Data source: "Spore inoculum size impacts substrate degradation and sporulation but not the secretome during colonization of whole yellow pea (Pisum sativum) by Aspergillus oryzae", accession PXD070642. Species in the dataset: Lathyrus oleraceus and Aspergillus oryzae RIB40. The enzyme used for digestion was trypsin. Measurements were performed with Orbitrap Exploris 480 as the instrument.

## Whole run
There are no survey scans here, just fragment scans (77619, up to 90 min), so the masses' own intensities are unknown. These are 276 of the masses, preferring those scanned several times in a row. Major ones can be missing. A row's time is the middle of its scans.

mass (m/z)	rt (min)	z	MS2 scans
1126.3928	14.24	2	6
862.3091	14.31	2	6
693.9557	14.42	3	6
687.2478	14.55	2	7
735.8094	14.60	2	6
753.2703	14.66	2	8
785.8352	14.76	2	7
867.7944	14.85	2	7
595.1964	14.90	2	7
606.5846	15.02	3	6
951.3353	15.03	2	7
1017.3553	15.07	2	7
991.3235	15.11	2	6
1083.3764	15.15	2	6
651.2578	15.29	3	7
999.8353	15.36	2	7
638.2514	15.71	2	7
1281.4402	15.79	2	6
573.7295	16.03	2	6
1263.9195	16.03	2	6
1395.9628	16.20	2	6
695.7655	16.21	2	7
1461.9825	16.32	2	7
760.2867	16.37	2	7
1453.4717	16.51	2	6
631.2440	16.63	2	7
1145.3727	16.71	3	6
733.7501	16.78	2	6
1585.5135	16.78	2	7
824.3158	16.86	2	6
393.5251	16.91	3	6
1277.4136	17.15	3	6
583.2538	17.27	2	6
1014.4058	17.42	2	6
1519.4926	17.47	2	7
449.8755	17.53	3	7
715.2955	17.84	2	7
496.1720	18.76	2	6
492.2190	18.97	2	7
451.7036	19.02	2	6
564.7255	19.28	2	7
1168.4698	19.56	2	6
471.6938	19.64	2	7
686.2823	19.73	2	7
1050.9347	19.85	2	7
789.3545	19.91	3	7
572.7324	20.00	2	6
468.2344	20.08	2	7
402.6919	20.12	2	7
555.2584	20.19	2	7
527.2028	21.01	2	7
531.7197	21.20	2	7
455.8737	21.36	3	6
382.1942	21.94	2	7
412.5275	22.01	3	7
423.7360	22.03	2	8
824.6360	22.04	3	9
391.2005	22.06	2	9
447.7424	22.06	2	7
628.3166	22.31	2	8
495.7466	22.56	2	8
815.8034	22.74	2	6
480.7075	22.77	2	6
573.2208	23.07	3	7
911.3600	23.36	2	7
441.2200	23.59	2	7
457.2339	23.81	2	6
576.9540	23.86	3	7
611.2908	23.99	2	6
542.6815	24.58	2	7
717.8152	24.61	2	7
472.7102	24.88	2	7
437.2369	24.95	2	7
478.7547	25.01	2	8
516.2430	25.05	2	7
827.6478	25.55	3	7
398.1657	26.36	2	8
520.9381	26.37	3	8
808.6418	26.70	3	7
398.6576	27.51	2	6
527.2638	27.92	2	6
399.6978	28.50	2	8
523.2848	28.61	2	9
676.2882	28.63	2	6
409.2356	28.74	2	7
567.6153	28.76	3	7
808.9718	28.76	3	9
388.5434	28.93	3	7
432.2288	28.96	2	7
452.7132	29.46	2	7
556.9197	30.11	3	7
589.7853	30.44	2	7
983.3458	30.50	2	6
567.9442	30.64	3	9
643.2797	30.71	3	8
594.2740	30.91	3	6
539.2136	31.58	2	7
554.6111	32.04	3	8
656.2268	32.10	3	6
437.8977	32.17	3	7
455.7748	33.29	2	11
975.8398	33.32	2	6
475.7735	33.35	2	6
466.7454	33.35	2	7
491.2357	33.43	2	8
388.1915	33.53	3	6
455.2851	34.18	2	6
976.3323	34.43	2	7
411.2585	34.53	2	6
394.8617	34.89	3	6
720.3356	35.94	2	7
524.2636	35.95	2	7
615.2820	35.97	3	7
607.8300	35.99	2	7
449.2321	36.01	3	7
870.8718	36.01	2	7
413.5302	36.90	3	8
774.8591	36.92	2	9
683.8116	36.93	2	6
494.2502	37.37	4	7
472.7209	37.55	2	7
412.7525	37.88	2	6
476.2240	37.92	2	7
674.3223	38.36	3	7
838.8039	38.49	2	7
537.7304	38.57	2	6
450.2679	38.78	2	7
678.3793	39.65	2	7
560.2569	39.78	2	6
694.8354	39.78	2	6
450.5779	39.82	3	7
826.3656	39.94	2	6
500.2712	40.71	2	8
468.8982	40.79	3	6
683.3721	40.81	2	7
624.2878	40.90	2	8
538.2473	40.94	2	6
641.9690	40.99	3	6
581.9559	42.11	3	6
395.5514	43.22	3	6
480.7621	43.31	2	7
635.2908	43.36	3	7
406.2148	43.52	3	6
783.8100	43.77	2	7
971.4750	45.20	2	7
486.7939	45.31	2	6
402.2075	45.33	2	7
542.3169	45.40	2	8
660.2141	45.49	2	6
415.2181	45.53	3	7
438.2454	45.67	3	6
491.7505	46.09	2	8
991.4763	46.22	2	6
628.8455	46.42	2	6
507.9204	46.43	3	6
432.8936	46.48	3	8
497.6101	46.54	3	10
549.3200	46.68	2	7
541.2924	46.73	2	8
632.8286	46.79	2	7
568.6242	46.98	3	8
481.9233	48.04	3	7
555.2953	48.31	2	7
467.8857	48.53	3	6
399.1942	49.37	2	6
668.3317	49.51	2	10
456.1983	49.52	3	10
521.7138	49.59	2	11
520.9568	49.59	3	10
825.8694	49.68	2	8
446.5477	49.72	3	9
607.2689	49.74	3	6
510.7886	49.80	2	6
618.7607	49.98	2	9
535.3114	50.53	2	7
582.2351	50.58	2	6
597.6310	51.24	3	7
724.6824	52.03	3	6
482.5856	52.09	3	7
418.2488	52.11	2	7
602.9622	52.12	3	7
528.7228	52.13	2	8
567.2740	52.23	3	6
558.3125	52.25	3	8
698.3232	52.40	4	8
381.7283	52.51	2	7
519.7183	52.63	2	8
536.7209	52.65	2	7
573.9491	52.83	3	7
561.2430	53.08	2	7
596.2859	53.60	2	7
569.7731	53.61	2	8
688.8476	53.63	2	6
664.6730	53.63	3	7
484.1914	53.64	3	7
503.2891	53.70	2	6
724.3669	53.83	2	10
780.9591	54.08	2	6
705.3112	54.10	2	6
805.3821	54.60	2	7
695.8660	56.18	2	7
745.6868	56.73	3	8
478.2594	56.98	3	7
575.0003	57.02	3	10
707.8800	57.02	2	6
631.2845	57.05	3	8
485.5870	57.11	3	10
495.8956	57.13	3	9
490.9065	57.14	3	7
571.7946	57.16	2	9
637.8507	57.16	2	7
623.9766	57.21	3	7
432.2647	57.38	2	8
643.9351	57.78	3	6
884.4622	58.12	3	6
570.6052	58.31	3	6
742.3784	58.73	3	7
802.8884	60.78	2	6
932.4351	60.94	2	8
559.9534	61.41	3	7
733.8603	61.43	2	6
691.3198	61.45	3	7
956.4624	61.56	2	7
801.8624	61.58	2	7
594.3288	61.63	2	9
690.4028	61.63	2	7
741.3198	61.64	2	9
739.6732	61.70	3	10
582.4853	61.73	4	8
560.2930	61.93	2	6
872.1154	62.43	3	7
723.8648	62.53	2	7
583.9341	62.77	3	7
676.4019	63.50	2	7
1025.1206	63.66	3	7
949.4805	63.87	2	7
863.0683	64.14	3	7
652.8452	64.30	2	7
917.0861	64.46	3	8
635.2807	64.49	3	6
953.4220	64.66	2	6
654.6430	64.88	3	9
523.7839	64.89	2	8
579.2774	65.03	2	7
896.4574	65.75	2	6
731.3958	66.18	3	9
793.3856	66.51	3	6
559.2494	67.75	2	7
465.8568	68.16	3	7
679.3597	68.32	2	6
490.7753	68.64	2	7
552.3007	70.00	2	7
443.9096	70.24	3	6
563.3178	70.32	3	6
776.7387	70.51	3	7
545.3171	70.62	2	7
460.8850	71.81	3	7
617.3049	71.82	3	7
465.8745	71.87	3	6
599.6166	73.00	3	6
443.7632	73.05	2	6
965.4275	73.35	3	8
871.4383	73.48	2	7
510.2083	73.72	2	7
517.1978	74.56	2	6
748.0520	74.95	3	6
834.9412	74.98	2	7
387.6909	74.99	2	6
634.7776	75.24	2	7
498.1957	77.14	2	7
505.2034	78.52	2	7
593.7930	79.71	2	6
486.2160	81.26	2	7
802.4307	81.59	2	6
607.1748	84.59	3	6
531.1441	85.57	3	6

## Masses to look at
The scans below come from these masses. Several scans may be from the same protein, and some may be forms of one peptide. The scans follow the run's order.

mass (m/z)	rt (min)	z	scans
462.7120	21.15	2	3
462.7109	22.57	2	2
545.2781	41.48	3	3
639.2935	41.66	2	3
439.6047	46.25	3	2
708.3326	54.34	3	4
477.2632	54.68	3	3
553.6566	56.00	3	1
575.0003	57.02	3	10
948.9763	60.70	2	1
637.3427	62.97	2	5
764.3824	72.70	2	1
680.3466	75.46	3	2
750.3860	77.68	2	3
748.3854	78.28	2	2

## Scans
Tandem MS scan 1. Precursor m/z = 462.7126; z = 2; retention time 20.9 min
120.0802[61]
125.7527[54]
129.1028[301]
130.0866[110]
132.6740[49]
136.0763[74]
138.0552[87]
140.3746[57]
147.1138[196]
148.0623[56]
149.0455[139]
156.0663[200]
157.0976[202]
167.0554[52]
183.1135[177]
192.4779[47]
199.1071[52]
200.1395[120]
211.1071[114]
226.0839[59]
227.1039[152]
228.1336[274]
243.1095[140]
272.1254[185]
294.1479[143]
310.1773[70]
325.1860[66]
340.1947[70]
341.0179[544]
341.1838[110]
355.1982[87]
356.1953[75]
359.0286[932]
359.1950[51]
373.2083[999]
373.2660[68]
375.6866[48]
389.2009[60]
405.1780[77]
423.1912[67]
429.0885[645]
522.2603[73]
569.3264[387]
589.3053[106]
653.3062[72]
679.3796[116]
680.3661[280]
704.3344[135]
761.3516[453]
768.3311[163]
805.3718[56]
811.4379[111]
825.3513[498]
First choice: VGDMVEM[Oxidation]K (confident)
From: Glutaminase A (gtaA, Q2U4L7)
Marked peaks:
120.0802[61] [n/a]
125.7527[54] [n/a]
129.1028[301] [a2]
130.0866[110] [y1-NH3]
132.6740[49] [n/a]
136.0763[74] [n/a]
138.0552[87] [n/a]
140.3746[57] [n/a]
147.1138[196] [y1]
148.0623[56] [n/a]
149.0455[139] [n/a]
156.0663[200] [n/a]
157.0976[202] [b2]
167.0554[52] [n/a]
183.1135[177] [n/a]
192.4779[47] [n/a]
199.1071[52] [n/a]
200.1395[120] [n/a]
211.1071[114] [n/a]
226.0839[59] [n/a]
227.1039[152] [n/a]
228.1336[274] [n/a]
243.1095[140] [n/a]
272.1254[185] [b3]
294.1479[143] [y2]
310.1773[70] [n/a]
325.1860[66] [n/a]
340.1947[70] [n/a]
341.0179[544] [n/a]
341.1838[110] [n/a]
355.1982[87] [n/a]
356.1953[75] [n/a]
359.0286[932] [n/a]
359.1950[51] [y3-CH4SO]
373.2083[999] [n/a]
373.2660[68] [n/a]
375.6866[48] [n/a]
389.2009[60] [n/a]
405.1780[77] [y3-H2O]
423.1912[67] [y3]
429.0885[645] [n/a]
522.2603[73] [y4]
569.3264[387] [n/a]
589.3053[106] [y5-CH4SO]
653.3062[72] [y5]
679.3796[116] [n/a]
680.3661[280] [n/a]
704.3344[135] [y6-CH4SO]
761.3516[453] [y7-CH4SO]
768.3311[163] [y6]
805.3718[56] [n/a]
811.4379[111] [n/a]
825.3513[498] [y7]

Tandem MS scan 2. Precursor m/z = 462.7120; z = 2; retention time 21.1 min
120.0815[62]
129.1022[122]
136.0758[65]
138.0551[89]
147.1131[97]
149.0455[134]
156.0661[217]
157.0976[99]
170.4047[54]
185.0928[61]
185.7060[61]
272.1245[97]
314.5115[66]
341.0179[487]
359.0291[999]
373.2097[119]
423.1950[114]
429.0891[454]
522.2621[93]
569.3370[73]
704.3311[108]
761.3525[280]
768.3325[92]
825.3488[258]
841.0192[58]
Same precursor as scan 1 and at about the same time. Shared peaks include that scan's b2, b3, y1, y3, y4, y6 and y7.
First choice: VGDMVEM[Oxidation]K (confident)
From: Glutaminase A (gtaA, Q2U4L7)
Marked peaks:
120.0815[62] [n/a]
129.1022[122] [a2]
136.0758[65] [n/a]
138.0551[89] [n/a]
147.1131[97] [y1]
149.0455[134] [n/a]
156.0661[217] [n/a]
157.0976[99] [b2]
170.4047[54] [n/a]
185.0928[61] [n/a]
185.7060[61] [n/a]
272.1245[97] [b3]
314.5115[66] [n/a]
341.0179[487] [n/a]
359.0291[999] [n/a]
373.2097[119] [n/a]
423.1950[114] [y3]
429.0891[454] [n/a]
522.2621[93] [y4]
569.3370[73] [n/a]
704.3311[108] [y6-CH4SO]
761.3525[280] [y7-CH4SO]
768.3325[92] [y6]
825.3488[258] [y7]
841.0192[58] [n/a]

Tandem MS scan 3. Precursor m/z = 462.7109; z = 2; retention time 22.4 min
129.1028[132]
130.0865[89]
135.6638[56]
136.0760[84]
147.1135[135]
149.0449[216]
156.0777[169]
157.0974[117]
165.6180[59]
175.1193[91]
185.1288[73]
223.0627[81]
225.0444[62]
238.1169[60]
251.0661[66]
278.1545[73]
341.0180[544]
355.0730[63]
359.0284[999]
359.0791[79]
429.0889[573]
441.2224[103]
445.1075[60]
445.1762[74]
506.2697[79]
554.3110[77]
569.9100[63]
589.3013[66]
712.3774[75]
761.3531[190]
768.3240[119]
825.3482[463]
Same precursor as scan 2. A modification may sit on another residue here, which would move the fragments between the two sites. The peaks in common include scan 2's b2, y1, y6 and y7.
First choice: VGDM[Oxidation]VEMK (confident)
From: Glutaminase A (gtaA, Q2U4L7)
Marked peaks:
129.1028[132] [a2]
130.0865[89] [y1-NH3]
135.6638[56] [n/a]
136.0760[84] [n/a]
147.1135[135] [y1]
149.0449[216] [n/a]
156.0777[169] [n/a]
157.0974[117] [b2]
165.6180[59] [n/a]
175.1193[91] [n/a]
185.1288[73] [n/a]
223.0627[81] [n/a]
225.0444[62] [n/a]
238.1169[60] [n/a]
251.0661[66] [n/a]
278.1545[73] [y2]
341.0180[544] [n/a]
355.0730[63] [n/a]
359.0284[999] [n/a]
359.0791[79] [n/a]
429.0889[573] [n/a]
441.2224[103] [n/a]
445.1075[60] [n/a]
445.1762[74] [n/a]
506.2697[79] [y4]
554.3110[77] [n/a]
569.9100[63] [n/a]
589.3013[66] [y5-CH4SO]
712.3774[75] [n/a]
761.3531[190] [y7-CH4SO]
768.3240[119] [y6]
825.3482[463] [y7]

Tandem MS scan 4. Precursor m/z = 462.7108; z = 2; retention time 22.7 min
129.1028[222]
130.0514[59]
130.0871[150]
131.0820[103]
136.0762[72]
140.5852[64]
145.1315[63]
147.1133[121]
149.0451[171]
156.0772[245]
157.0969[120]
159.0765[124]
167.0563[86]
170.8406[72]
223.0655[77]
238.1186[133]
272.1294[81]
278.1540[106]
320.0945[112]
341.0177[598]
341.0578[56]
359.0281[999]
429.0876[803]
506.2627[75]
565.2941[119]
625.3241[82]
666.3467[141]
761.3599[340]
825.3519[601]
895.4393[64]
Same precursor as scan 3 and at about the same time. Shared peaks include scan 3's b2, y1, y2, y4 and y7.
First choice: VGDM[Oxidation]VEMK (confident)
From: Glutaminase A (gtaA, Q2U4L7)
Marked peaks:
129.1028[222] [a2]
130.0514[59] [n/a]
130.0871[150] [y1-NH3]
131.0820[103] [n/a]
136.0762[72] [n/a]
140.5852[64] [n/a]
145.1315[63] [n/a]
147.1133[121] [y1]
149.0451[171] [n/a]
156.0772[245] [n/a]
157.0969[120] [b2]
159.0765[124] [n/a]
167.0563[86] [n/a]
170.8406[72] [n/a]
223.0655[77] [n/a]
238.1186[133] [n/a]
272.1294[81] [b3]
278.1540[106] [y2]
320.0945[112] [GDM[Oxidation] internal]
341.0177[598] [n/a]
341.0578[56] [n/a]
359.0281[999] [n/a]
429.0876[803] [n/a]
506.2627[75] [y4]
565.2941[119] [n/a]
625.3241[82] [n/a]
666.3467[141] [n/a]
761.3599[340] [n/a]
825.3519[601] [y7]
895.4393[64] [n/a]

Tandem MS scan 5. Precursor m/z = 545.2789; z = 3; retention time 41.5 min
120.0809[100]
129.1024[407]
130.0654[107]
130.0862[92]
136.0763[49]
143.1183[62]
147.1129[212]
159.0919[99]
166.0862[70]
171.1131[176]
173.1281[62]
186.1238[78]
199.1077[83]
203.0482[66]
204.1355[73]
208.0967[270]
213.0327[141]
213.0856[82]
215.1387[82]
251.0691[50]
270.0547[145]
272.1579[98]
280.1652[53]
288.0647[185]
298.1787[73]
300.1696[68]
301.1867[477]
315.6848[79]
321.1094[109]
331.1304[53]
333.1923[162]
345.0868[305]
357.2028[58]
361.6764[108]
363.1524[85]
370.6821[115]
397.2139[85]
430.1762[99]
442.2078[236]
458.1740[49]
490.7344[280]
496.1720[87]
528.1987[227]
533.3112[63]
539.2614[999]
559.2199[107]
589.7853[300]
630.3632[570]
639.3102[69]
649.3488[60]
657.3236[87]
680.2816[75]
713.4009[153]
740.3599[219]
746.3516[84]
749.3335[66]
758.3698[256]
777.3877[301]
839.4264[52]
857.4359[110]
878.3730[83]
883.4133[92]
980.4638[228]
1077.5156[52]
First choice: SGKPEGTTVM[Oxidation]PSLWK (confident)
From: Glutaminase A (gtaA, Q2U4L7)
Marked peaks:
120.0809[100] [n/a]
129.1024[407] [y1-H2O]
130.0654[107] [n/a]
130.0862[92] [y1-NH3]
136.0763[49] [n/a]
143.1183[62] [n/a]
147.1129[212] [y1]
159.0919[99] [Imm-W]
166.0862[70] [n/a]
171.1131[176] [n/a]
173.1281[62] [n/a]
186.1238[78] [n/a]
199.1077[83] [n/a]
203.0482[66] [n/a]
204.1355[73] [n/a]
208.0967[270] [n/a]
213.0327[141] [n/a]
213.0856[82] [n/a]
215.1387[82] [n/a]
251.0691[50] [n/a]
270.0547[145] [n/a]
272.1579[98] [n/a]
280.1652[53] [PSL-H2O internal]
288.0647[185] [n/a]
298.1787[73] [PSL internal]
300.1696[68] [n/a]
301.1867[477] [n/a]
315.6848[79] [y5 2+]
321.1094[109] [n/a]
331.1304[53] [n/a]
333.1923[162] [y2]
345.0868[305] [n/a]
357.2028[58] [n/a]
361.6764[108] [n/a]
363.1524[85] [n/a]
370.6821[115] [b8-H2O 2+]
397.2139[85] [n/a]
430.1762[99] [n/a]
442.2078[236] [n/a]
458.1740[49] [n/a]
490.7344[280] [n/a]
496.1720[87] [n/a]
528.1987[227] [n/a]
533.3112[63] [y4]
539.2614[999] [n/a]
559.2199[107] [n/a]
589.7853[300] [n/a]
630.3632[570] [y5]
639.3102[69] [b7-H2O]
649.3488[60] [n/a]
657.3236[87] [b7]
680.2816[75] [n/a]
713.4009[153] [y6-CH4SO]
740.3599[219] [b8-H2O]
746.3516[84] [n/a]
749.3335[66] [n/a]
758.3698[256] [b8]
777.3877[301] [n/a]
839.4264[52] [b9-H2O]
857.4359[110] [b9]
878.3730[83] [n/a]
883.4133[92] [n/a]
980.4638[228] [n/a]
1077.5156[52] [n/a]

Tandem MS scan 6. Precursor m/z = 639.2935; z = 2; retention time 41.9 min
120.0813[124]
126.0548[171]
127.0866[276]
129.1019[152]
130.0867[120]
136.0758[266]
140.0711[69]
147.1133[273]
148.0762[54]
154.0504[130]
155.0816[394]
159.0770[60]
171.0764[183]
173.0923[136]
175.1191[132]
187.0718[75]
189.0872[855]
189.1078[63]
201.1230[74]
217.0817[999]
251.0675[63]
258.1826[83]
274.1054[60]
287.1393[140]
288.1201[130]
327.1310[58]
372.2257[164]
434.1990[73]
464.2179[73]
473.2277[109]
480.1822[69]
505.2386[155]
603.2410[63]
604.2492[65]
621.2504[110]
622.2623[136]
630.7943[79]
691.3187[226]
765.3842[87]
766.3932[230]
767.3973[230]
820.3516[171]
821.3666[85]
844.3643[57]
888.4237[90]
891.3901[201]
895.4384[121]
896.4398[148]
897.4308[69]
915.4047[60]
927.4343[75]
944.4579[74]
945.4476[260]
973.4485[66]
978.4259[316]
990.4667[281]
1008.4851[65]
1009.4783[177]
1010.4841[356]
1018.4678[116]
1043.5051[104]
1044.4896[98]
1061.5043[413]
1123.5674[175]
First choice: ADISAEWASGDR (fairly confident)
From: Glutaminase A (gtaA, Q2U4L7)
Marked peaks:
120.0813[124] [n/a]
126.0548[171] [n/a]
127.0866[276] [n/a]
129.1019[152] [n/a]
130.0867[120] [n/a]
136.0758[266] [n/a]
140.0711[69] [n/a]
147.1133[273] [n/a]
148.0762[54] [n/a]
154.0504[130] [n/a]
155.0816[394] [n/a]
159.0770[60] [a2]
171.0764[183] [n/a]
173.0923[136] [n/a]
175.1191[132] [y1]
187.0718[75] [b2]
189.0872[855] [n/a]
189.1078[63] [n/a]
201.1230[74] [n/a]
217.0817[999] [n/a]
251.0675[63] [n/a]
258.1826[83] [n/a]
274.1054[60] [n/a]
287.1393[140] [n/a]
288.1201[130] [n/a]
327.1310[58] [n/a]
372.2257[164] [n/a]
434.1990[73] [y4]
464.2179[73] [n/a]
473.2277[109] [n/a]
480.1822[69] [n/a]
505.2386[155] [y5]
603.2410[63] [n/a]
604.2492[65] [n/a]
621.2504[110] [n/a]
622.2623[136] [n/a]
630.7943[79] [n/a]
691.3187[226] [y6]
765.3842[87] [n/a]
766.3932[230] [n/a]
767.3973[230] [n/a]
820.3516[171] [y7]
821.3666[85] [n/a]
844.3643[57] [n/a]
888.4237[90] [n/a]
891.3901[201] [y8]
895.4384[121] [n/a]
896.4398[148] [n/a]
897.4308[69] [n/a]
915.4047[60] [n/a]
927.4343[75] [n/a]
944.4579[74] [n/a]
945.4476[260] [n/a]
973.4485[66] [n/a]
978.4259[316] [y9]
990.4667[281] [n/a]
1008.4851[65] [n/a]
1009.4783[177] [n/a]
1010.4841[356] [n/a]
1018.4678[116] [n/a]
1043.5051[104] [n/a]
1044.4896[98] [n/a]
1061.5043[413] [n/a]
1123.5674[175] [n/a]

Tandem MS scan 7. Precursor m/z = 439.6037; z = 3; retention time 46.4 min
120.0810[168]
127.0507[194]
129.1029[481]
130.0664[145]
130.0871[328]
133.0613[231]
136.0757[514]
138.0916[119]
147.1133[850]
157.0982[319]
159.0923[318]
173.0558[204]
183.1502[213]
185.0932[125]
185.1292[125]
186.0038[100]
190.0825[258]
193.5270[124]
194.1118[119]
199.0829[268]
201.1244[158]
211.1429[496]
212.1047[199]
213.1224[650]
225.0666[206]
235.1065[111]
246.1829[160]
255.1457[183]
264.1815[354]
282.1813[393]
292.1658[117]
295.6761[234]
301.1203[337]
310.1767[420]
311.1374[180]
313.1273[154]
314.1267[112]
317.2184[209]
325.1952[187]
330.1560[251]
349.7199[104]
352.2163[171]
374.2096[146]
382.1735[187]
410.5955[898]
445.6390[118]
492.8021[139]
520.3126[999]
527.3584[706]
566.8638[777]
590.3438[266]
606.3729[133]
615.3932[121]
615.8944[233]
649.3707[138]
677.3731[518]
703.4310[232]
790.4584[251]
First choice: SPARPPALPLAVK (confident)
From: Glutaminase A (gtaA, Q2U4L7)
Marked peaks:
120.0810[168] [n/a]
127.0507[194] [n/a]
129.1029[481] [y1-H2O]
130.0664[145] [n/a]
130.0871[328] [y1-NH3]
133.0613[231] [n/a]
136.0757[514] [n/a]
138.0916[119] [n/a]
147.1133[850] [y1]
157.0982[319] [a2]
159.0923[318] [n/a]
173.0558[204] [n/a]
183.1502[213] [n/a]
185.0932[125] [b2]
185.1292[125] [n/a]
186.0038[100] [n/a]
190.0825[258] [n/a]
193.5270[124] [n/a]
194.1118[119] [n/a]
199.0829[268] [n/a]
201.1244[158] [n/a]
211.1429[496] [n/a]
212.1047[199] [n/a]
213.1224[650] [n/a]
225.0666[206] [n/a]
235.1065[111] [n/a]
246.1829[160] [y2]
255.1457[183] [b5 2+]
264.1815[354] [y5 2+]
282.1813[393] [PAL internal]
292.1658[117] [n/a]
295.6761[234] [n/a]
301.1203[337] [n/a]
310.1767[420] [n/a]
311.1374[180] [n/a]
313.1273[154] [n/a]
314.1267[112] [n/a]
317.2184[209] [y3]
325.1952[187] [n/a]
330.1560[251] [n/a]
349.7199[104] [n/a]
352.2163[171] [n/a]
374.2096[146] [n/a]
382.1735[187] [n/a]
410.5955[898] [y12 3+]
445.6390[118] [n/a]
492.8021[139] [n/a]
520.3126[999] [n/a]
527.3584[706] [y5]
566.8638[777] [y11 2+]
590.3438[266] [PARPPA internal]
606.3729[133] [n/a]
615.3932[121] [y12 2+]
615.8944[233] [n/a]
649.3707[138] [n/a]
677.3731[518] [b7]
703.4310[232] [n/a]
790.4584[251] [b8]

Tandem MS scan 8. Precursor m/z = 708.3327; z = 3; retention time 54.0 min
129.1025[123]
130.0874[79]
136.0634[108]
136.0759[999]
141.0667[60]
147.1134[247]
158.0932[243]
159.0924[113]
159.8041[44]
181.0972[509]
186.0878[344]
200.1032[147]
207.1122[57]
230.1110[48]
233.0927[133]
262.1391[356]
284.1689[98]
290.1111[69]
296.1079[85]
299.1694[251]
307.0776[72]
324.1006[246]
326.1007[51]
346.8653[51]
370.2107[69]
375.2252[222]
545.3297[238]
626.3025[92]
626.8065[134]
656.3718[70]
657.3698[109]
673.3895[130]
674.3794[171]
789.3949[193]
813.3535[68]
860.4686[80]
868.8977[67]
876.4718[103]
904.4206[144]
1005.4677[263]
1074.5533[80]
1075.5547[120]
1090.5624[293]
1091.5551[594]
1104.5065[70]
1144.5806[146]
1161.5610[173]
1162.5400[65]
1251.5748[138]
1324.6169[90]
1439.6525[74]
First choice: NAIAQWDYGVTDDGVAYHK (confident)
From: Glutaminase A (gtaA, Q2U4L7)
Marked peaks:
129.1025[123] [y1-H2O]
130.0874[79] [y1-NH3]
136.0634[108] [n/a]
136.0759[999] [Imm-Y]
141.0667[60] [n/a]
147.1134[247] [y1]
158.0932[243] [a2]
159.0924[113] [Imm-W]
159.8041[44] [n/a]
181.0972[509] [n/a]
186.0878[344] [b2]
200.1032[147] [AQ internal]
207.1122[57] [n/a]
230.1110[48] [n/a]
233.0927[133] [n/a]
262.1391[356] [n/a]
284.1689[98] [y2]
290.1111[69] [n/a]
296.1079[85] [n/a]
299.1694[251] [b3]
307.0776[72] [n/a]
324.1006[246] [n/a]
326.1007[51] [n/a]
346.8653[51] [n/a]
370.2107[69] [b4]
375.2252[222] [n/a]
545.3297[238] [n/a]
626.3025[92] [n/a]
626.8065[134] [n/a]
656.3718[70] [n/a]
657.3698[109] [n/a]
673.3895[130] [n/a]
674.3794[171] [n/a]
789.3949[193] [y7]
813.3535[68] [n/a]
860.4686[80] [n/a]
868.8977[67] [n/a]
876.4718[103] [n/a]
904.4206[144] [y8]
1005.4677[263] [y9]
1074.5533[80] [n/a]
1075.5547[120] [n/a]
1090.5624[293] [n/a]
1091.5551[594] [n/a]
1104.5065[70] [n/a]
1144.5806[146] [n/a]
1161.5610[173] [y11]
1162.5400[65] [n/a]
1251.5748[138] [n/a]
1324.6169[90] [y12]
1439.6525[74] [y13]

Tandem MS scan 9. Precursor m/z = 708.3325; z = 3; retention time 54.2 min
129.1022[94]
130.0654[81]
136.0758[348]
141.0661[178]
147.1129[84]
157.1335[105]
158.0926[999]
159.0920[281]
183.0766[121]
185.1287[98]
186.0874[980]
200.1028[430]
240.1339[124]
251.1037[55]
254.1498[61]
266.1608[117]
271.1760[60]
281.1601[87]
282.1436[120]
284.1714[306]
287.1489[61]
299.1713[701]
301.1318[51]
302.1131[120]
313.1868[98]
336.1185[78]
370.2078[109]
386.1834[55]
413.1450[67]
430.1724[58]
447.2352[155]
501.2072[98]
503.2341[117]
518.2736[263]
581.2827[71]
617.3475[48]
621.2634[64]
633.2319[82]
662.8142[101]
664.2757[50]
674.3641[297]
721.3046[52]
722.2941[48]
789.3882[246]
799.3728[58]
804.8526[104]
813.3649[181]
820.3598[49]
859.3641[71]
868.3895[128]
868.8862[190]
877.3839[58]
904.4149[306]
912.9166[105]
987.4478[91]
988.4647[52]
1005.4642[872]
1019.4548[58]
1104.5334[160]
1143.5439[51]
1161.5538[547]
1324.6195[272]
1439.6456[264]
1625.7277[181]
Same precursor as scan 8 and at about the same time. Shared peaks include scan 8's y1, y2, y7, y8, y9, y11, y12 and y13.
First choice: NAIAQWDYGVTDDGVAYHK (confident)
From: Glutaminase A (gtaA, Q2U4L7)
Marked peaks:
129.1022[94] [y1-H2O]
130.0654[81] [n/a]
136.0758[348] [Imm-Y]
141.0661[178] [n/a]
147.1129[84] [y1]
157.1335[105] [AI-CO internal]
158.0926[999] [a2]
159.0920[281] [Imm-W]
183.0766[121] [n/a]
185.1287[98] [AI internal]
186.0874[980] [b2]
200.1028[430] [AQ internal]
240.1339[124] [n/a]
251.1037[55] [n/a]
254.1498[61] [n/a]
266.1608[117] [y2-H2O]
271.1760[60] [a3]
281.1601[87] [b3-H2O]
282.1436[120] [b3-NH3]
284.1714[306] [y2]
287.1489[61] [n/a]
299.1713[701] [b3]
301.1318[51] [YH internal]
302.1131[120] [WD internal]
313.1868[98] [IAQ internal]
336.1185[78] [DYG internal]
370.2078[109] [b4]
386.1834[55] [AQW internal]
413.1450[67] [n/a]
430.1724[58] [QWD internal]
447.2352[155] [y3]
501.2072[98] [AQWD internal]
503.2341[117] [y9 2+]
518.2736[263] [y4]
581.2827[71] [y11 2+]
617.3475[48] [y5]
621.2634[64] [n/a]
633.2319[82] [n/a]
662.8142[101] [y12 2+]
664.2757[50] [n/a]
674.3641[297] [y6]
721.3046[52] [n/a]
722.2941[48] [n/a]
789.3882[246] [y7]
799.3728[58] [b7]
804.8526[104] [y14-NH3 2+]
813.3649[181] [y14 2+]
820.3598[49] [n/a]
859.3641[71] [n/a]
868.3895[128] [y15-H2O 2+]
868.8862[190] [y15-NH3 2+]
877.3839[58] [n/a]
904.4149[306] [y8]
912.9166[105] [y16 2+]
987.4478[91] [y9-H2O]
988.4647[52] [n/a]
1005.4642[872] [y9]
1019.4548[58] [b9]
1104.5334[160] [y10]
1143.5439[51] [y11-H2O]
1161.5538[547] [y11]
1324.6195[272] [y12]
1439.6456[264] [y13]
1625.7277[181] [y14]

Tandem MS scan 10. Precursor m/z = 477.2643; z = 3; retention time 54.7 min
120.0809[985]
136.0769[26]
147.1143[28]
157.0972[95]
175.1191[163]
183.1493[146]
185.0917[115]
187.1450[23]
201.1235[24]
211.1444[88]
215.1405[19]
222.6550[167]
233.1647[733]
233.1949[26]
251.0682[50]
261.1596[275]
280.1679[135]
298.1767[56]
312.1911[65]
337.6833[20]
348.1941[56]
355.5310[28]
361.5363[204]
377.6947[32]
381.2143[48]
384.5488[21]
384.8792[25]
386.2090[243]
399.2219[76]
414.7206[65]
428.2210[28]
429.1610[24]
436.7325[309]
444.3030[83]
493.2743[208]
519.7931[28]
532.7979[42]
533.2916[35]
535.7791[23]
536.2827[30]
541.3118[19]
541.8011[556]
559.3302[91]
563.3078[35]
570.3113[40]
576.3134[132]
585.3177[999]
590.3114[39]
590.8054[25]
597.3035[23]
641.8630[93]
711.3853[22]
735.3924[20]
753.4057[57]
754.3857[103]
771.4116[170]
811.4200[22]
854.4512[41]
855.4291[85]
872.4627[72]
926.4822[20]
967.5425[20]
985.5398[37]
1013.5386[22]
First choice: FLSPITPDDLRR (confident)
From: Glutaminase A (gtaA, Q2U4L7)
Marked peaks:
120.0809[985] [Imm-F]
136.0769[26] [n/a]
147.1143[28] [n/a]
157.0972[95] [SP-CO internal]
175.1191[163] [y1]
183.1493[146] [PI-CO internal]
185.0917[115] [SP internal]
187.1450[23] [IT-CO internal]
201.1235[24] [LS internal]
211.1444[88] [PI internal]
215.1405[19] [IT internal]
222.6550[167] [y3 2+]
233.1647[733] [a2]
233.1949[26] [n/a]
251.0682[50] [n/a]
261.1596[275] [b2]
280.1679[135] [y4 2+]
298.1767[56] [LSP internal]
312.1911[65] [PIT internal]
337.6833[20] [y5 2+]
348.1941[56] [b3]
355.5310[28] [n/a]
361.5363[204] [y9 3+]
377.6947[32] [y6-NH3 2+]
381.2143[48] [n/a]
384.5488[21] [n/a]
384.8792[25] [n/a]
386.2090[243] [y6 2+]
399.2219[76] [SPIT internal]
414.7206[65] [n/a]
428.2210[28] [y7-NH3 2+]
429.1610[24] [TPDD internal]
436.7325[309] [y7 2+]
444.3030[83] [y3]
493.2743[208] [y8 2+]
519.7931[28] [n/a]
532.7979[42] [y9-H2O 2+]
533.2916[35] [y9-NH3 2+]
535.7791[23] [n/a]
536.2827[30] [n/a]
541.3118[19] [n/a]
541.8011[556] [y9 2+]
559.3302[91] [y4]
563.3078[35] [n/a]
570.3113[40] [n/a]
576.3134[132] [y10-H2O 2+]
585.3177[999] [y10 2+]
590.3114[39] [n/a]
590.8054[25] [n/a]
597.3035[23] [PDDLR internal]
641.8630[93] [y11 2+]
711.3853[22] [n/a]
735.3924[20] [n/a]
753.4057[57] [y6-H2O]
754.3857[103] [y6-NH3]
771.4116[170] [y6]
811.4200[22] [n/a]
854.4512[41] [y7-H2O]
855.4291[85] [y7-NH3]
872.4627[72] [y7]
926.4822[20] [n/a]
967.5425[20] [n/a]
985.5398[37] [y8]
1013.5386[22] [n/a]

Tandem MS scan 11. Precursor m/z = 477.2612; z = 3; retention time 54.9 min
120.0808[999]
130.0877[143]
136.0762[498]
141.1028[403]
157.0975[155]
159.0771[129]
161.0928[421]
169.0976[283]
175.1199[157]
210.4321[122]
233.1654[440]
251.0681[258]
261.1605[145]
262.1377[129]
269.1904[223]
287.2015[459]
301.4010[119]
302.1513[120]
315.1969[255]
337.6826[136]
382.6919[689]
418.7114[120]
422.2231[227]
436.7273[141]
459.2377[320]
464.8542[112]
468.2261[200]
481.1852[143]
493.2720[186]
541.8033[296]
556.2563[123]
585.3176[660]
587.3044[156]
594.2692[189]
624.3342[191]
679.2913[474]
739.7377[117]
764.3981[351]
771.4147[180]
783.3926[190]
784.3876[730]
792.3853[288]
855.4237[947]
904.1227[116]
Same precursor as scan 10 and at about the same time. Shared peaks include scan 10's b2, y1, y5 2+, y6, y7 2+, y8 2+, y9 2+ and y10 2+.
First choice: FLSPITPDDLRR (fairly confident)
From: Glutaminase A (gtaA, Q2U4L7)
Marked peaks:
120.0808[999] [Imm-F]
130.0877[143] [n/a]
136.0762[498] [n/a]
141.1028[403] [n/a]
157.0975[155] [n/a]
159.0771[129] [n/a]
161.0928[421] [n/a]
169.0976[283] [n/a]
175.1199[157] [y1]
210.4321[122] [n/a]
233.1654[440] [a2]
251.0681[258] [n/a]
261.1605[145] [b2]
262.1377[129] [n/a]
269.1904[223] [n/a]
287.2015[459] [n/a]
301.4010[119] [n/a]
302.1513[120] [n/a]
315.1969[255] [n/a]
337.6826[136] [y5 2+]
382.6919[689] [n/a]
418.7114[120] [n/a]
422.2231[227] [n/a]
436.7273[141] [y7 2+]
459.2377[320] [n/a]
464.8542[112] [n/a]
468.2261[200] [n/a]
481.1852[143] [n/a]
493.2720[186] [y8 2+]
541.8033[296] [y9 2+]
556.2563[123] [n/a]
585.3176[660] [y10 2+]
587.3044[156] [n/a]
594.2692[189] [n/a]
624.3342[191] [n/a]
679.2913[474] [n/a]
739.7377[117] [n/a]
764.3981[351] [n/a]
771.4147[180] [y6]
783.3926[190] [n/a]
784.3876[730] [n/a]
792.3853[288] [n/a]
855.4237[947] [y7-NH3]
904.1227[116] [n/a]

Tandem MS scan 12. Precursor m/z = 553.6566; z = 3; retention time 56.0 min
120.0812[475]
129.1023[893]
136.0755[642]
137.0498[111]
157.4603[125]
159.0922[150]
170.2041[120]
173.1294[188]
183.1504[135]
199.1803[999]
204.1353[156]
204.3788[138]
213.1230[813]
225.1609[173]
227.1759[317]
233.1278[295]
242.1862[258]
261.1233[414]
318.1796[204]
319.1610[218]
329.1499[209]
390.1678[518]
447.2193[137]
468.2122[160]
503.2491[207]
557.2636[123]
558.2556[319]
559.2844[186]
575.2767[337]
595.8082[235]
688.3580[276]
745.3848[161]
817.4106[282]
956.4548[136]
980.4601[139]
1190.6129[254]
First choice: LILKPIYEIQENGK picked at isotope +1 (confident)
From: Glutaminase A (gtaA, Q2U4L7)
Marked peaks:
120.0812[475] [n/a]
129.1023[893] [y1-H2O]
136.0755[642] [Imm-Y]
137.0498[111] [n/a]
157.4603[125] [n/a]
159.0922[150] [n/a]
170.2041[120] [n/a]
173.1294[188] [n/a]
183.1504[135] [n/a]
199.1803[999] [a2]
204.1353[156] [y2]
204.3788[138] [n/a]
213.1230[813] [n/a]
225.1609[173] [n/a]
227.1759[317] [b2]
233.1278[295] [n/a]
242.1862[258] [LK internal]
261.1233[414] [n/a]
318.1796[204] [y3]
319.1610[218] [n/a]
329.1499[209] [n/a]
390.1678[518] [n/a]
447.2193[137] [y4]
468.2122[160] [n/a]
503.2491[207] [PIYE internal]
557.2636[123] [y5-H2O]
558.2556[319] [y5-NH3]
559.2844[186] [n/a]
575.2767[337] [y5]
595.8082[235] [y10 2+]
688.3580[276] [y6]
745.3848[161] [n/a]
817.4106[282] [y7]
956.4548[136] [n/a]
980.4601[139] [y8]
1190.6129[254] [y10]

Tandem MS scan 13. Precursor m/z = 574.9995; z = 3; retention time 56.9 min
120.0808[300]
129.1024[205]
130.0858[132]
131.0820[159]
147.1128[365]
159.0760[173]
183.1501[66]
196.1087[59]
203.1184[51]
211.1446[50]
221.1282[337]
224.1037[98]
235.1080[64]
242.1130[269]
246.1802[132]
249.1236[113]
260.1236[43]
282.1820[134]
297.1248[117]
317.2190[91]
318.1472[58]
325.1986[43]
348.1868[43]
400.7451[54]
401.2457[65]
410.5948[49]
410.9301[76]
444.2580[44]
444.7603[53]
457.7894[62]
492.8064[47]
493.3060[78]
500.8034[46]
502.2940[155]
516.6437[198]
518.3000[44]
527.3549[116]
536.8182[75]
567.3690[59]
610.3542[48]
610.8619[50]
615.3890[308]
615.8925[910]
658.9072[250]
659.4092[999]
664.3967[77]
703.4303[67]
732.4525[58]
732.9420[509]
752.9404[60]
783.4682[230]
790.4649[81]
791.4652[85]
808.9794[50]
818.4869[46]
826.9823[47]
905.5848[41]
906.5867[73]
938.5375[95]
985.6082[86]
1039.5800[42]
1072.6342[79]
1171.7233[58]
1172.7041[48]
Against scan 7, this peptide measures about 406.19 Da heavier. Shared peaks include that scan's y1, y2, y3, y5 and y12 2+.
First choice: ASTFSPARPPALPLAVK (confident)
From: Glutaminase A (gtaA, Q2U4L7)
Marked peaks:
120.0808[300] [Imm-F]
129.1024[205] [y1-H2O]
130.0858[132] [y1-NH3]
131.0820[159] [a2]
147.1128[365] [y1]
159.0760[173] [b2]
183.1501[66] [n/a]
196.1087[59] [n/a]
203.1184[51] [n/a]
211.1446[50] [n/a]
221.1282[337] [n/a]
224.1037[98] [n/a]
235.1080[64] [n/a]
242.1130[269] [b3-H2O]
246.1802[132] [y2]
249.1236[113] [n/a]
260.1236[43] [b3]
282.1820[134] [PAL internal]
297.1248[117] [n/a]
317.2190[91] [y3]
318.1472[58] [n/a]
325.1986[43] [PAR internal]
348.1868[43] [n/a]
400.7451[54] [n/a]
401.2457[65] [n/a]
410.5948[49] [n/a]
410.9301[76] [n/a]
444.2580[44] [n/a]
444.7603[53] [n/a]
457.7894[62] [n/a]
492.8064[47] [n/a]
493.3060[78] [n/a]
500.8034[46] [n/a]
502.2940[155] [n/a]
516.6437[198] [n/a]
518.3000[44] [n/a]
527.3549[116] [y5]
536.8182[75] [n/a]
567.3690[59] [n/a]
610.3542[48] [n/a]
610.8619[50] [n/a]
615.3890[308] [y12 2+]
615.8925[910] [n/a]
658.9072[250] [y13 2+]
659.4092[999] [n/a]
664.3967[77] [n/a]
703.4303[67] [n/a]
732.4525[58] [n/a]
732.9420[509] [n/a]
752.9404[60] [n/a]
783.4682[230] [n/a]
790.4649[81] [n/a]
791.4652[85] [n/a]
808.9794[50] [n/a]
818.4869[46] [n/a]
826.9823[47] [n/a]
905.5848[41] [y9]
906.5867[73] [n/a]
938.5375[95] [n/a]
985.6082[86] [n/a]
1039.5800[42] [n/a]
1072.6342[79] [n/a]
1171.7233[58] [n/a]
1172.7041[48] [n/a]

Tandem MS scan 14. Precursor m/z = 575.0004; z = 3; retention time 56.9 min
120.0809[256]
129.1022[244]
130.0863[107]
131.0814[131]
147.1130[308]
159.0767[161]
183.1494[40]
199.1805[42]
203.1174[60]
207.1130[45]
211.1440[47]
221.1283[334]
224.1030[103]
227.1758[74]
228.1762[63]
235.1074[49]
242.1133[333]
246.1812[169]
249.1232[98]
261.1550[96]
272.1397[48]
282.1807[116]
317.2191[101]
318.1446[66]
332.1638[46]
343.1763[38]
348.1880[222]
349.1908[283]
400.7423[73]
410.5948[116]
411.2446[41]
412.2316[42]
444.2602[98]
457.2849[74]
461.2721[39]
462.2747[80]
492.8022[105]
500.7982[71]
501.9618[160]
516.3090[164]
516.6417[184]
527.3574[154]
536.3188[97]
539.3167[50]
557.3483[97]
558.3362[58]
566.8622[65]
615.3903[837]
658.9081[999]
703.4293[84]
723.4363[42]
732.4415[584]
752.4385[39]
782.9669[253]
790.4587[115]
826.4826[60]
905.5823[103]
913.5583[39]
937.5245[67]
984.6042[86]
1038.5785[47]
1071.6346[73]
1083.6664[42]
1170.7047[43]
Same precursor as scan 13 and at about the same time. Recurring here: that scan's b2, y1, y2, y3, y5, y9, y12 2+ and y13 2+.
First choice: ASTFSPARPPALPLAVK (confident)
From: Glutaminase A (gtaA, Q2U4L7)
Marked peaks:
120.0809[256] [Imm-F]
129.1022[244] [y1-H2O]
130.0863[107] [y1-NH3]
131.0814[131] [a2]
147.1130[308] [y1]
159.0767[161] [b2]
183.1494[40] [LP-CO internal]
199.1805[42] [n/a]
203.1174[60] [n/a]
207.1130[45] [FS-CO internal]
211.1440[47] [LP internal]
221.1283[334] [TF-CO internal]
224.1030[103] [n/a]
227.1758[74] [n/a]
228.1762[63] [n/a]
235.1074[49] [FS internal]
242.1133[333] [b3-H2O]
246.1812[169] [y2]
249.1232[98] [TF internal]
261.1550[96] [n/a]
272.1397[48] [n/a]
282.1807[116] [PAL internal]
317.2191[101] [y3]
318.1446[66] [n/a]
332.1638[46] [FSP internal]
343.1763[38] [n/a]
348.1880[222] [n/a]
349.1908[283] [n/a]
400.7423[73] [n/a]
410.5948[116] [n/a]
411.2446[41] [n/a]
412.2316[42] [SPAR internal]
444.2602[98] [n/a]
457.2849[74] [n/a]
461.2721[39] [n/a]
462.2747[80] [n/a]
492.8022[105] [n/a]
500.7982[71] [n/a]
501.9618[160] [n/a]
516.3090[164] [n/a]
516.6417[184] [n/a]
527.3574[154] [y5]
536.3188[97] [n/a]
539.3167[50] [n/a]
557.3483[97] [n/a]
558.3362[58] [n/a]
566.8622[65] [y11 2+]
615.3903[837] [y12 2+]
658.9081[999] [y13 2+]
703.4293[84] [n/a]
723.4363[42] [y14-H2O 2+]
732.4415[584] [y14 2+]
752.4385[39] [n/a]
782.9669[253] [y15 2+]
790.4587[115] [n/a]
826.4826[60] [y16 2+]
905.5823[103] [y9]
913.5583[39] [n/a]
937.5245[67] [n/a]
984.6042[86] [n/a]
1038.5785[47] [n/a]
1071.6346[73] [n/a]
1083.6664[42] [n/a]
1170.7047[43] [n/a]

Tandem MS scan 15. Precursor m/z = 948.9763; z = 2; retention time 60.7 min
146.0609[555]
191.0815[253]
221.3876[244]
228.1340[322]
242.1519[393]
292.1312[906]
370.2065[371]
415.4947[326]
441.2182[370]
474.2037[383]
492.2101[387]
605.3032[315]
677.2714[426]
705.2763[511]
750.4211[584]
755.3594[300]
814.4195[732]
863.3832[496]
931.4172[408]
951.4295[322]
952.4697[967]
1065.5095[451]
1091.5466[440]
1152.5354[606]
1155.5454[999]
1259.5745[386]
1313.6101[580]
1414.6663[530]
First choice: AAVQLTGTPEDPYIFM[Oxidation]K (fairly confident)
From: Glutaminase A (gtaA, Q2U4L7)
Marked peaks:
146.0609[555] [n/a]
191.0815[253] [n/a]
221.3876[244] [n/a]
228.1340[322] [n/a]
242.1519[393] [b3]
292.1312[906] [n/a]
370.2065[371] [b4]
415.4947[326] [n/a]
441.2182[370] [y3]
474.2037[383] [n/a]
492.2101[387] [n/a]
605.3032[315] [n/a]
677.2714[426] [n/a]
705.2763[511] [n/a]
750.4211[584] [y6-CH4SO]
755.3594[300] [n/a]
814.4195[732] [y6]
863.3832[496] [n/a]
931.4172[408] [n/a]
951.4295[322] [n/a]
952.4697[967] [n/a]
1065.5095[451] [n/a]
1091.5466[440] [y9-CH4SO]
1152.5354[606] [n/a]
1155.5454[999] [y9]
1259.5745[386] [n/a]
1313.6101[580] [y11]
1414.6663[530] [y12]

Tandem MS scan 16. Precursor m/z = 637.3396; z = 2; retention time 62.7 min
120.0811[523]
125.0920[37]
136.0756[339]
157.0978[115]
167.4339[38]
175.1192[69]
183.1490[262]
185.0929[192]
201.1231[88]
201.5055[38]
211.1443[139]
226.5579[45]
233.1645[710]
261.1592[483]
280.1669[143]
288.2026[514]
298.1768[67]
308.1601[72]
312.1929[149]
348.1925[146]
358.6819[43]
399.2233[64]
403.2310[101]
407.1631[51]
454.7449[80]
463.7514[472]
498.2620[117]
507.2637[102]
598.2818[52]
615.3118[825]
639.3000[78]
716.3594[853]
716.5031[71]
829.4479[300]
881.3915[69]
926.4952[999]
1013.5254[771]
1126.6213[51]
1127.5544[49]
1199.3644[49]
Relative to scan 11, the neutral mass is about 156.10 Da lighter. Recurring here: scan 11's b2 and y1. Moved by the same mass, divided by the ion's charge: scan 11's y6 to 615.3118 (y5 here), y7 2+ to 358.6819 (y6 2+ here), y9 2+ to 463.7514 (y8 2+ here), y10 2+ to 507.2637 (y9 2+ here).
First choice: FLSPITPDDLR (confident)
From: Glutaminase A (gtaA, Q2U4L7)
Marked peaks:
120.0811[523] [Imm-F]
125.0920[37] [n/a]
136.0756[339] [n/a]
157.0978[115] [SP-CO internal]
167.4339[38] [n/a]
175.1192[69] [y1]
183.1490[262] [PI-CO internal]
185.0929[192] [SP internal]
201.1231[88] [LS internal]
201.5055[38] [n/a]
211.1443[139] [PI internal]
226.5579[45] [n/a]
233.1645[710] [a2]
261.1592[483] [b2]
280.1669[143] [LSP-H2O internal]
288.2026[514] [y2]
298.1768[67] [LSP internal]
308.1601[72] [y5 2+]
312.1929[149] [PIT internal]
348.1925[146] [b3]
358.6819[43] [y6 2+]
399.2233[64] [SPIT internal]
403.2310[101] [y3]
407.1631[51] [n/a]
454.7449[80] [y8-H2O 2+]
463.7514[472] [y8 2+]
498.2620[117] [y9-H2O 2+]
507.2637[102] [y9 2+]
598.2818[52] [y5-NH3]
615.3118[825] [y5]
639.3000[78] [PITPDD internal]
716.3594[853] [y6]
716.5031[71] [n/a]
829.4479[300] [y7]
881.3915[69] [n/a]
926.4952[999] [y8]
1013.5254[771] [y9]
1126.6213[51] [y10]
1127.5544[49] [n/a]
1199.3644[49] [n/a]

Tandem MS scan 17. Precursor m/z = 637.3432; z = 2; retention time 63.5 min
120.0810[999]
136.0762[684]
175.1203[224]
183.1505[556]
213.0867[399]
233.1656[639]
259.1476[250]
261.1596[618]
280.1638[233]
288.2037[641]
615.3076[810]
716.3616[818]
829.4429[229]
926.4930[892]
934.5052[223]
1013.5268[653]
Same precursor as scan 16. Recurring here: that scan's b2, y1, y2, y5, y6, y7, y8 and y9.
First choice: FLSPITPDDLR (confident)
From: Glutaminase A (gtaA, Q2U4L7)
Marked peaks:
120.0810[999] [Imm-F]
136.0762[684] [n/a]
175.1203[224] [y1]
183.1505[556] [n/a]
213.0867[399] [PD internal]
233.1656[639] [a2]
259.1476[250] [n/a]
261.1596[618] [b2]
280.1638[233] [n/a]
288.2037[641] [y2]
615.3076[810] [y5]
716.3616[818] [y6]
829.4429[229] [y7]
926.4930[892] [y8]
934.5052[223] [n/a]
1013.5268[653] [y9]

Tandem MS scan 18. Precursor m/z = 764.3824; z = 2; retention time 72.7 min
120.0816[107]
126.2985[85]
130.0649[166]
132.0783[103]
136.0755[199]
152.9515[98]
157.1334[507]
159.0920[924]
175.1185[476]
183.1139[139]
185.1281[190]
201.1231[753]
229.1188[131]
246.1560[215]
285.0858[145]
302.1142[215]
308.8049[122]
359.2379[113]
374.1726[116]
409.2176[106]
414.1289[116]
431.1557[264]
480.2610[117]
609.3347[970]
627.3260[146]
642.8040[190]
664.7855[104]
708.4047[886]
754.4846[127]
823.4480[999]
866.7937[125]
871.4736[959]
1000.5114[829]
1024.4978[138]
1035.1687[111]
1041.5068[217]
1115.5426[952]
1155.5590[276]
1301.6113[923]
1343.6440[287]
First choice: AISTNW[Dioxidation]PVFAFSR (fairly confident)
From: Glutaminase A (gtaA, Q2U4L7)
Marked peaks:
120.0816[107] [Imm-F]
126.2985[85] [n/a]
130.0649[166] [n/a]
132.0783[103] [n/a]
136.0755[199] [n/a]
152.9515[98] [n/a]
157.1334[507] [a2]
159.0920[924] [Imm-W]
175.1185[476] [y1]
183.1139[139] [n/a]
185.1281[190] [b2]
201.1231[753] [n/a]
229.1188[131] [n/a]
246.1560[215] [n/a]
285.0858[145] [n/a]
302.1142[215] [n/a]
308.8049[122] [n/a]
359.2379[113] [n/a]
374.1726[116] [n/a]
409.2176[106] [y3]
414.1289[116] [n/a]
431.1557[264] [n/a]
480.2610[117] [y4]
609.3347[970] [n/a]
627.3260[146] [y5]
642.8040[190] [n/a]
664.7855[104] [n/a]
708.4047[886] [n/a]
754.4846[127] [n/a]
823.4480[999] [y7]
866.7937[125] [n/a]
871.4736[959] [n/a]
1000.5114[829] [n/a]
1024.4978[138] [y8-NH3]
1035.1687[111] [n/a]
1041.5068[217] [y8]
1115.5426[952] [n/a]
1155.5590[276] [y9]
1301.6113[923] [n/a]
1343.6440[287] [y11]

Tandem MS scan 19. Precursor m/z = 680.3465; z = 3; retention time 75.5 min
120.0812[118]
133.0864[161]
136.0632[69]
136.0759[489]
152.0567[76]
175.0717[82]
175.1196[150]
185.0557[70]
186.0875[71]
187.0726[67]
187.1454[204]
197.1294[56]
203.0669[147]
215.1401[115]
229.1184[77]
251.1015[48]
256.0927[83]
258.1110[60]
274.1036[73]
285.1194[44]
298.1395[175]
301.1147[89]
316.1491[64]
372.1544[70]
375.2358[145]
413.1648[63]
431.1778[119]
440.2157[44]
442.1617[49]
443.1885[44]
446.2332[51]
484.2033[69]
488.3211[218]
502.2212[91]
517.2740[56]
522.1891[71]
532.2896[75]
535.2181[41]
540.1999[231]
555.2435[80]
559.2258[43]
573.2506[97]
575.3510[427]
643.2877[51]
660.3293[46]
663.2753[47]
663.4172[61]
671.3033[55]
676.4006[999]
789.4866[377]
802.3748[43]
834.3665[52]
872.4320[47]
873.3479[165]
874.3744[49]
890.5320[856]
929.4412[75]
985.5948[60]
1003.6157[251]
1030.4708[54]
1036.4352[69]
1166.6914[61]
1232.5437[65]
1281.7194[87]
First choice: DSIDAAGQDYLTITSLTVR (confident)
From: Glutaminase A (gtaA, Q2U4L7)
Marked peaks:
120.0812[118] [n/a]
133.0864[161] [n/a]
136.0632[69] [n/a]
136.0759[489] [Imm-Y]
152.0567[76] [n/a]
175.0717[82] [a2]
175.1196[150] [y1]
185.0557[70] [b2-H2O]
186.0875[71] [GQ internal]
187.0726[67] [DA internal]
187.1454[204] [LT-CO internal]
197.1294[56] [LT-H2O internal]
203.0669[147] [b2]
215.1401[115] [LT internal]
229.1184[77] [ID internal]
251.1015[48] [n/a]
256.0927[83] [n/a]
258.1110[60] [DAA internal]
274.1036[73] [n/a]
285.1194[44] [n/a]
298.1395[175] [b3-H2O]
301.1147[89] [GQD internal]
316.1491[64] [b3]
372.1544[70] [AGQD internal]
375.2358[145] [y3]
413.1648[63] [b4-H2O]
431.1778[119] [b4]
440.2157[44] [n/a]
442.1617[49] [n/a]
443.1885[44] [n/a]
446.2332[51] [n/a]
484.2033[69] [b5-H2O]
488.3211[218] [y4]
502.2212[91] [b5]
517.2740[56] [n/a]
522.1891[71] [n/a]
532.2896[75] [n/a]
535.2181[41] [n/a]
540.1999[231] [n/a]
555.2435[80] [b6-H2O]
559.2258[43] [n/a]
573.2506[97] [b6]
575.3510[427] [y5]
643.2877[51] [n/a]
660.3293[46] [n/a]
663.2753[47] [n/a]
663.4172[61] [n/a]
671.3033[55] [n/a]
676.4006[999] [y6]
789.4866[377] [y7]
802.3748[43] [n/a]
834.3665[52] [n/a]
872.4320[47] [n/a]
873.3479[165] [n/a]
874.3744[49] [n/a]
890.5320[856] [y8]
929.4412[75] [n/a]
985.5948[60] [y9-H2O]
1003.6157[251] [y9]
1030.4708[54] [n/a]
1036.4352[69] [b10]
1166.6914[61] [y10]
1232.5437[65] [b12-H2O]
1281.7194[87] [y11]

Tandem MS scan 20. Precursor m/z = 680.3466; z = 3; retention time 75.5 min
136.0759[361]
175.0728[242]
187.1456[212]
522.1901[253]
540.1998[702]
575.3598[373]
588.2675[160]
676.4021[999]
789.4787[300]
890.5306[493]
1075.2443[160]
The same precursor as scan 19 and at about the same time. The peaks in common include scan 19's y5, y6, y7 and y8.
First choice: DSIDAAGQDYLTITSLTVR (tentative)
From: Glutaminase A (gtaA, Q2U4L7), if the peptide is right
Marked peaks:
136.0759[361] [Imm-Y]
175.0728[242] [a2]
187.1456[212] [n/a]
522.1901[253] [n/a]
540.1998[702] [n/a]
575.3598[373] [y5]
588.2675[160] [n/a]
676.4021[999] [y6]
789.4787[300] [y7]
890.5306[493] [y8]
1075.2443[160] [n/a]

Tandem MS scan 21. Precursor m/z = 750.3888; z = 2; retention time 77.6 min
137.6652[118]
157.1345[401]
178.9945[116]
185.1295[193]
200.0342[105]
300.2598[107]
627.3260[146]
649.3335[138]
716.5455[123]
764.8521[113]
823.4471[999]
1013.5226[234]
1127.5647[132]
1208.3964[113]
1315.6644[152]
First choice: AISTNW[Trp->Kynurenin]PVFAFSR (tentative)
From: Glutaminase A (gtaA, Q2U4L7), if the peptide is right
Marked peaks:
137.6652[118] [n/a]
157.1345[401] [a2]
178.9945[116] [n/a]
185.1295[193] [b2]
200.0342[105] [n/a]
300.2598[107] [n/a]
627.3260[146] [y5]
649.3335[138] [PVFAFS internal]
716.5455[123] [n/a]
764.8521[113] [n/a]
823.4471[999] [y7]
1013.5226[234] [y8]
1127.5647[132] [y9]
1208.3964[113] [n/a]
1315.6644[152] [n/a]

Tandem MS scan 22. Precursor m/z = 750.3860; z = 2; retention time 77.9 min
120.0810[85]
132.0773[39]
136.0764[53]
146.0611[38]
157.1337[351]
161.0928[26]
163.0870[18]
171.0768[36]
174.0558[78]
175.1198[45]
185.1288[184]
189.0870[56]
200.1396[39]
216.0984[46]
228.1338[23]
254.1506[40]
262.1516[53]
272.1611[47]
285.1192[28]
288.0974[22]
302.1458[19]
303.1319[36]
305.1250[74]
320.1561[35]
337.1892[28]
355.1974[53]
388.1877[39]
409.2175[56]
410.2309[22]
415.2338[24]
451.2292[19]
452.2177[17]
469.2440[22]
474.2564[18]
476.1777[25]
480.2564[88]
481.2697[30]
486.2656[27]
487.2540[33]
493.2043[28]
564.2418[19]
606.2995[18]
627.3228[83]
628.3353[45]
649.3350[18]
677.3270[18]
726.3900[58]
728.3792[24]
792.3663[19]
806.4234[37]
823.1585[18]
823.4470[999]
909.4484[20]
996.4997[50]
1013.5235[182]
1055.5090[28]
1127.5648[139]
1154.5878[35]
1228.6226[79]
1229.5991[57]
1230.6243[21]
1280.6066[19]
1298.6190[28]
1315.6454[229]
Relative to scan 18, this peptide measures about 27.99 Da lighter. Recurring here: scan 18's b2, y1, y3, y4, y5 and y7. Shifted by that mass: that scan's y8 to 1013.5235, y9 to 1127.5648, y11 to 1315.6454.
First choice: AISTNW[Trp->Kynurenin]PVFAFSR (fairly confident)
From: Glutaminase A (gtaA, Q2U4L7)
Marked peaks:
120.0810[85] [Imm-F]
132.0773[39] [n/a]
136.0764[53] [n/a]
146.0611[38] [n/a]
157.1337[351] [a2]
161.0928[26] [ST-CO internal]
163.0870[18] [n/a]
171.0768[36] [ST-H2O internal]
174.0558[78] [n/a]
175.1198[45] [y1]
185.1288[184] [b2]
189.0870[56] [ST internal]
200.1396[39] [n/a]
216.0984[46] [TN internal]
228.1338[23] [n/a]
254.1506[40] [b3-H2O]
262.1516[53] [y2]
272.1611[47] [b3]
285.1192[28] [STN-H2O internal]
288.0974[22] [n/a]
302.1458[19] [n/a]
303.1319[36] [STN internal]
305.1250[74] [NW[Trp->Kynurenin] internal]
320.1561[35] [n/a]
337.1892[28] [n/a]
355.1974[53] [b4-H2O]
388.1877[39] [n/a]
409.2175[56] [y3]
410.2309[22] [n/a]
415.2338[24] [PVFA internal]
451.2292[19] [n/a]
452.2177[17] [n/a]
469.2440[22] [b5-H2O]
474.2564[18] [n/a]
476.1777[25] [n/a]
480.2564[88] [y4]
481.2697[30] [n/a]
486.2656[27] [n/a]
487.2540[33] [b5]
493.2043[28] [STNW[Trp->Kynurenin] internal]
564.2418[19] [n/a]
606.2995[18] [y10-NH3 2+]
627.3228[83] [y5]
628.3353[45] [n/a]
649.3350[18] [a6]
677.3270[18] [b6]
726.3900[58] [y6]
728.3792[24] [n/a]
792.3663[19] [n/a]
806.4234[37] [y7-NH3]
823.1585[18] [n/a]
823.4470[999] [y7]
909.4484[20] [n/a]
996.4997[50] [y8-NH3]
1013.5235[182] [y8]
1055.5090[28] [n/a]
1127.5648[139] [y9]
1154.5878[35] [n/a]
1228.6226[79] [y10]
1229.5991[57] [n/a]
1230.6243[21] [n/a]
1280.6066[19] [n/a]
1298.6190[28] [y11-NH3]
1315.6454[229] [y11]

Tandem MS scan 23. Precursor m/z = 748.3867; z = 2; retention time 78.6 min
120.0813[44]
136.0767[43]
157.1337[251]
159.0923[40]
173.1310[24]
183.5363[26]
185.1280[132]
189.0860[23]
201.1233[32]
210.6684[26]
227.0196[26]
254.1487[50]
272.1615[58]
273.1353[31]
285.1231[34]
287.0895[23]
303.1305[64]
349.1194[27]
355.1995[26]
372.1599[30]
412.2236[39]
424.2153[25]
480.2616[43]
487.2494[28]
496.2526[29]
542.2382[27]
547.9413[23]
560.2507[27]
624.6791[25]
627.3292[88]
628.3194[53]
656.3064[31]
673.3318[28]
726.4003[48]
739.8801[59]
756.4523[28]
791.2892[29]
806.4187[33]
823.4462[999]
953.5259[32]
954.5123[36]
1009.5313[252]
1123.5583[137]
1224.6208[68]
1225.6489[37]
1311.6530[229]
Against scan 22, this peptide measures about 4.00 Da lighter. Recurring here: that scan's b2, b3, b5, y4, y5, y6 and y7. Moved by the same mass: that scan's b6 to 673.3318, y8 to 1009.5313, y9 to 1123.5583, y10 to 1224.6208, y11 to 1311.6530.
First choice: AISTNWPVFAFSR (confident)
From: Glutaminase A (gtaA, Q2U4L7)
Marked peaks:
120.0813[44] [Imm-F]
136.0767[43] [n/a]
157.1337[251] [a2]
159.0923[40] [Imm-W]
173.1310[24] [IS-CO internal]
183.5363[26] [n/a]
185.1280[132] [b2]
189.0860[23] [ST internal]
201.1233[32] [IS internal]
210.6684[26] [n/a]
227.0196[26] [n/a]
254.1487[50] [b3-H2O]
272.1615[58] [b3]
273.1353[31] [n/a]
285.1231[34] [n/a]
287.0895[23] [n/a]
303.1305[64] [STN internal]
349.1194[27] [n/a]
355.1995[26] [b4-H2O]
372.1599[30] [n/a]
412.2236[39] [y7 2+]
424.2153[25] [n/a]
480.2616[43] [y4]
487.2494[28] [b5]
496.2526[29] [y8-H2O 2+]
542.2382[27] [n/a]
547.9413[23] [n/a]
560.2507[27] [n/a]
624.6791[25] [n/a]
627.3292[88] [y5]
628.3194[53] [n/a]
656.3064[31] [b6-NH3]
673.3318[28] [b6]
726.4003[48] [y6]
739.8801[59] [prec-NH3 2+]
756.4523[28] [n/a]
791.2892[29] [n/a]
806.4187[33] [y7-NH3]
823.4462[999] [y7]
953.5259[32] [n/a]
954.5123[36] [n/a]
1009.5313[252] [y8]
1123.5583[137] [y9]
1224.6208[68] [y10]
1225.6489[37] [n/a]
1311.6530[229] [y11]

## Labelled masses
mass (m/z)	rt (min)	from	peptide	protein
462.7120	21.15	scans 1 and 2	VGDMVEM[Oxidation]K	gtaA
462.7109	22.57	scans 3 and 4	VGDM[Oxidation]VEMK	gtaA
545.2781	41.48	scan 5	SGKPEGTTVM[Oxidation]PSLWK	gtaA
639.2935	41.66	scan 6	ADISAEWASGDR	gtaA
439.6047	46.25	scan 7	SPARPPALPLAVK	gtaA
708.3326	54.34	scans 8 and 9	NAIAQWDYGVTDDGVAYHK	gtaA
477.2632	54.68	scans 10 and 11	FLSPITPDDLRR	gtaA
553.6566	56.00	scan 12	LILKPIYEIQENGK picked at isotope +1	gtaA
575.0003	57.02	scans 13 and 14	ASTFSPARPPALPLAVK	gtaA
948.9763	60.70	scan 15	AAVQLTGTPEDPYIFM[Oxidation]K	gtaA
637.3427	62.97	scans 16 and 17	FLSPITPDDLR	gtaA
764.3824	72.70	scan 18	AISTNW[Dioxidation]PVFAFSR	gtaA
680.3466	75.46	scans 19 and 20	DSIDAAGQDYLTITSLTVR	gtaA
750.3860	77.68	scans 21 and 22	AISTNW[Trp->Kynurenin]PVFAFSR	gtaA
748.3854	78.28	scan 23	AISTNWPVFAFSR	gtaA

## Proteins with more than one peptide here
- Scans 1, 2, 3, 4, 5, 6, 7, 8, 9, 10, 11, 12, 13, 14, 15, 16, 17, 18, 19, 22 and 23: 12 peptides of Glutaminase A (gtaA, Q2U4L7). These scans cover residues 21-37, 113-120, 123-134, 160-190, 251-263, 289-303, 337-355, 359-375 and 406-419 of its 690 residues. Scans 20 and 21 may belong here too.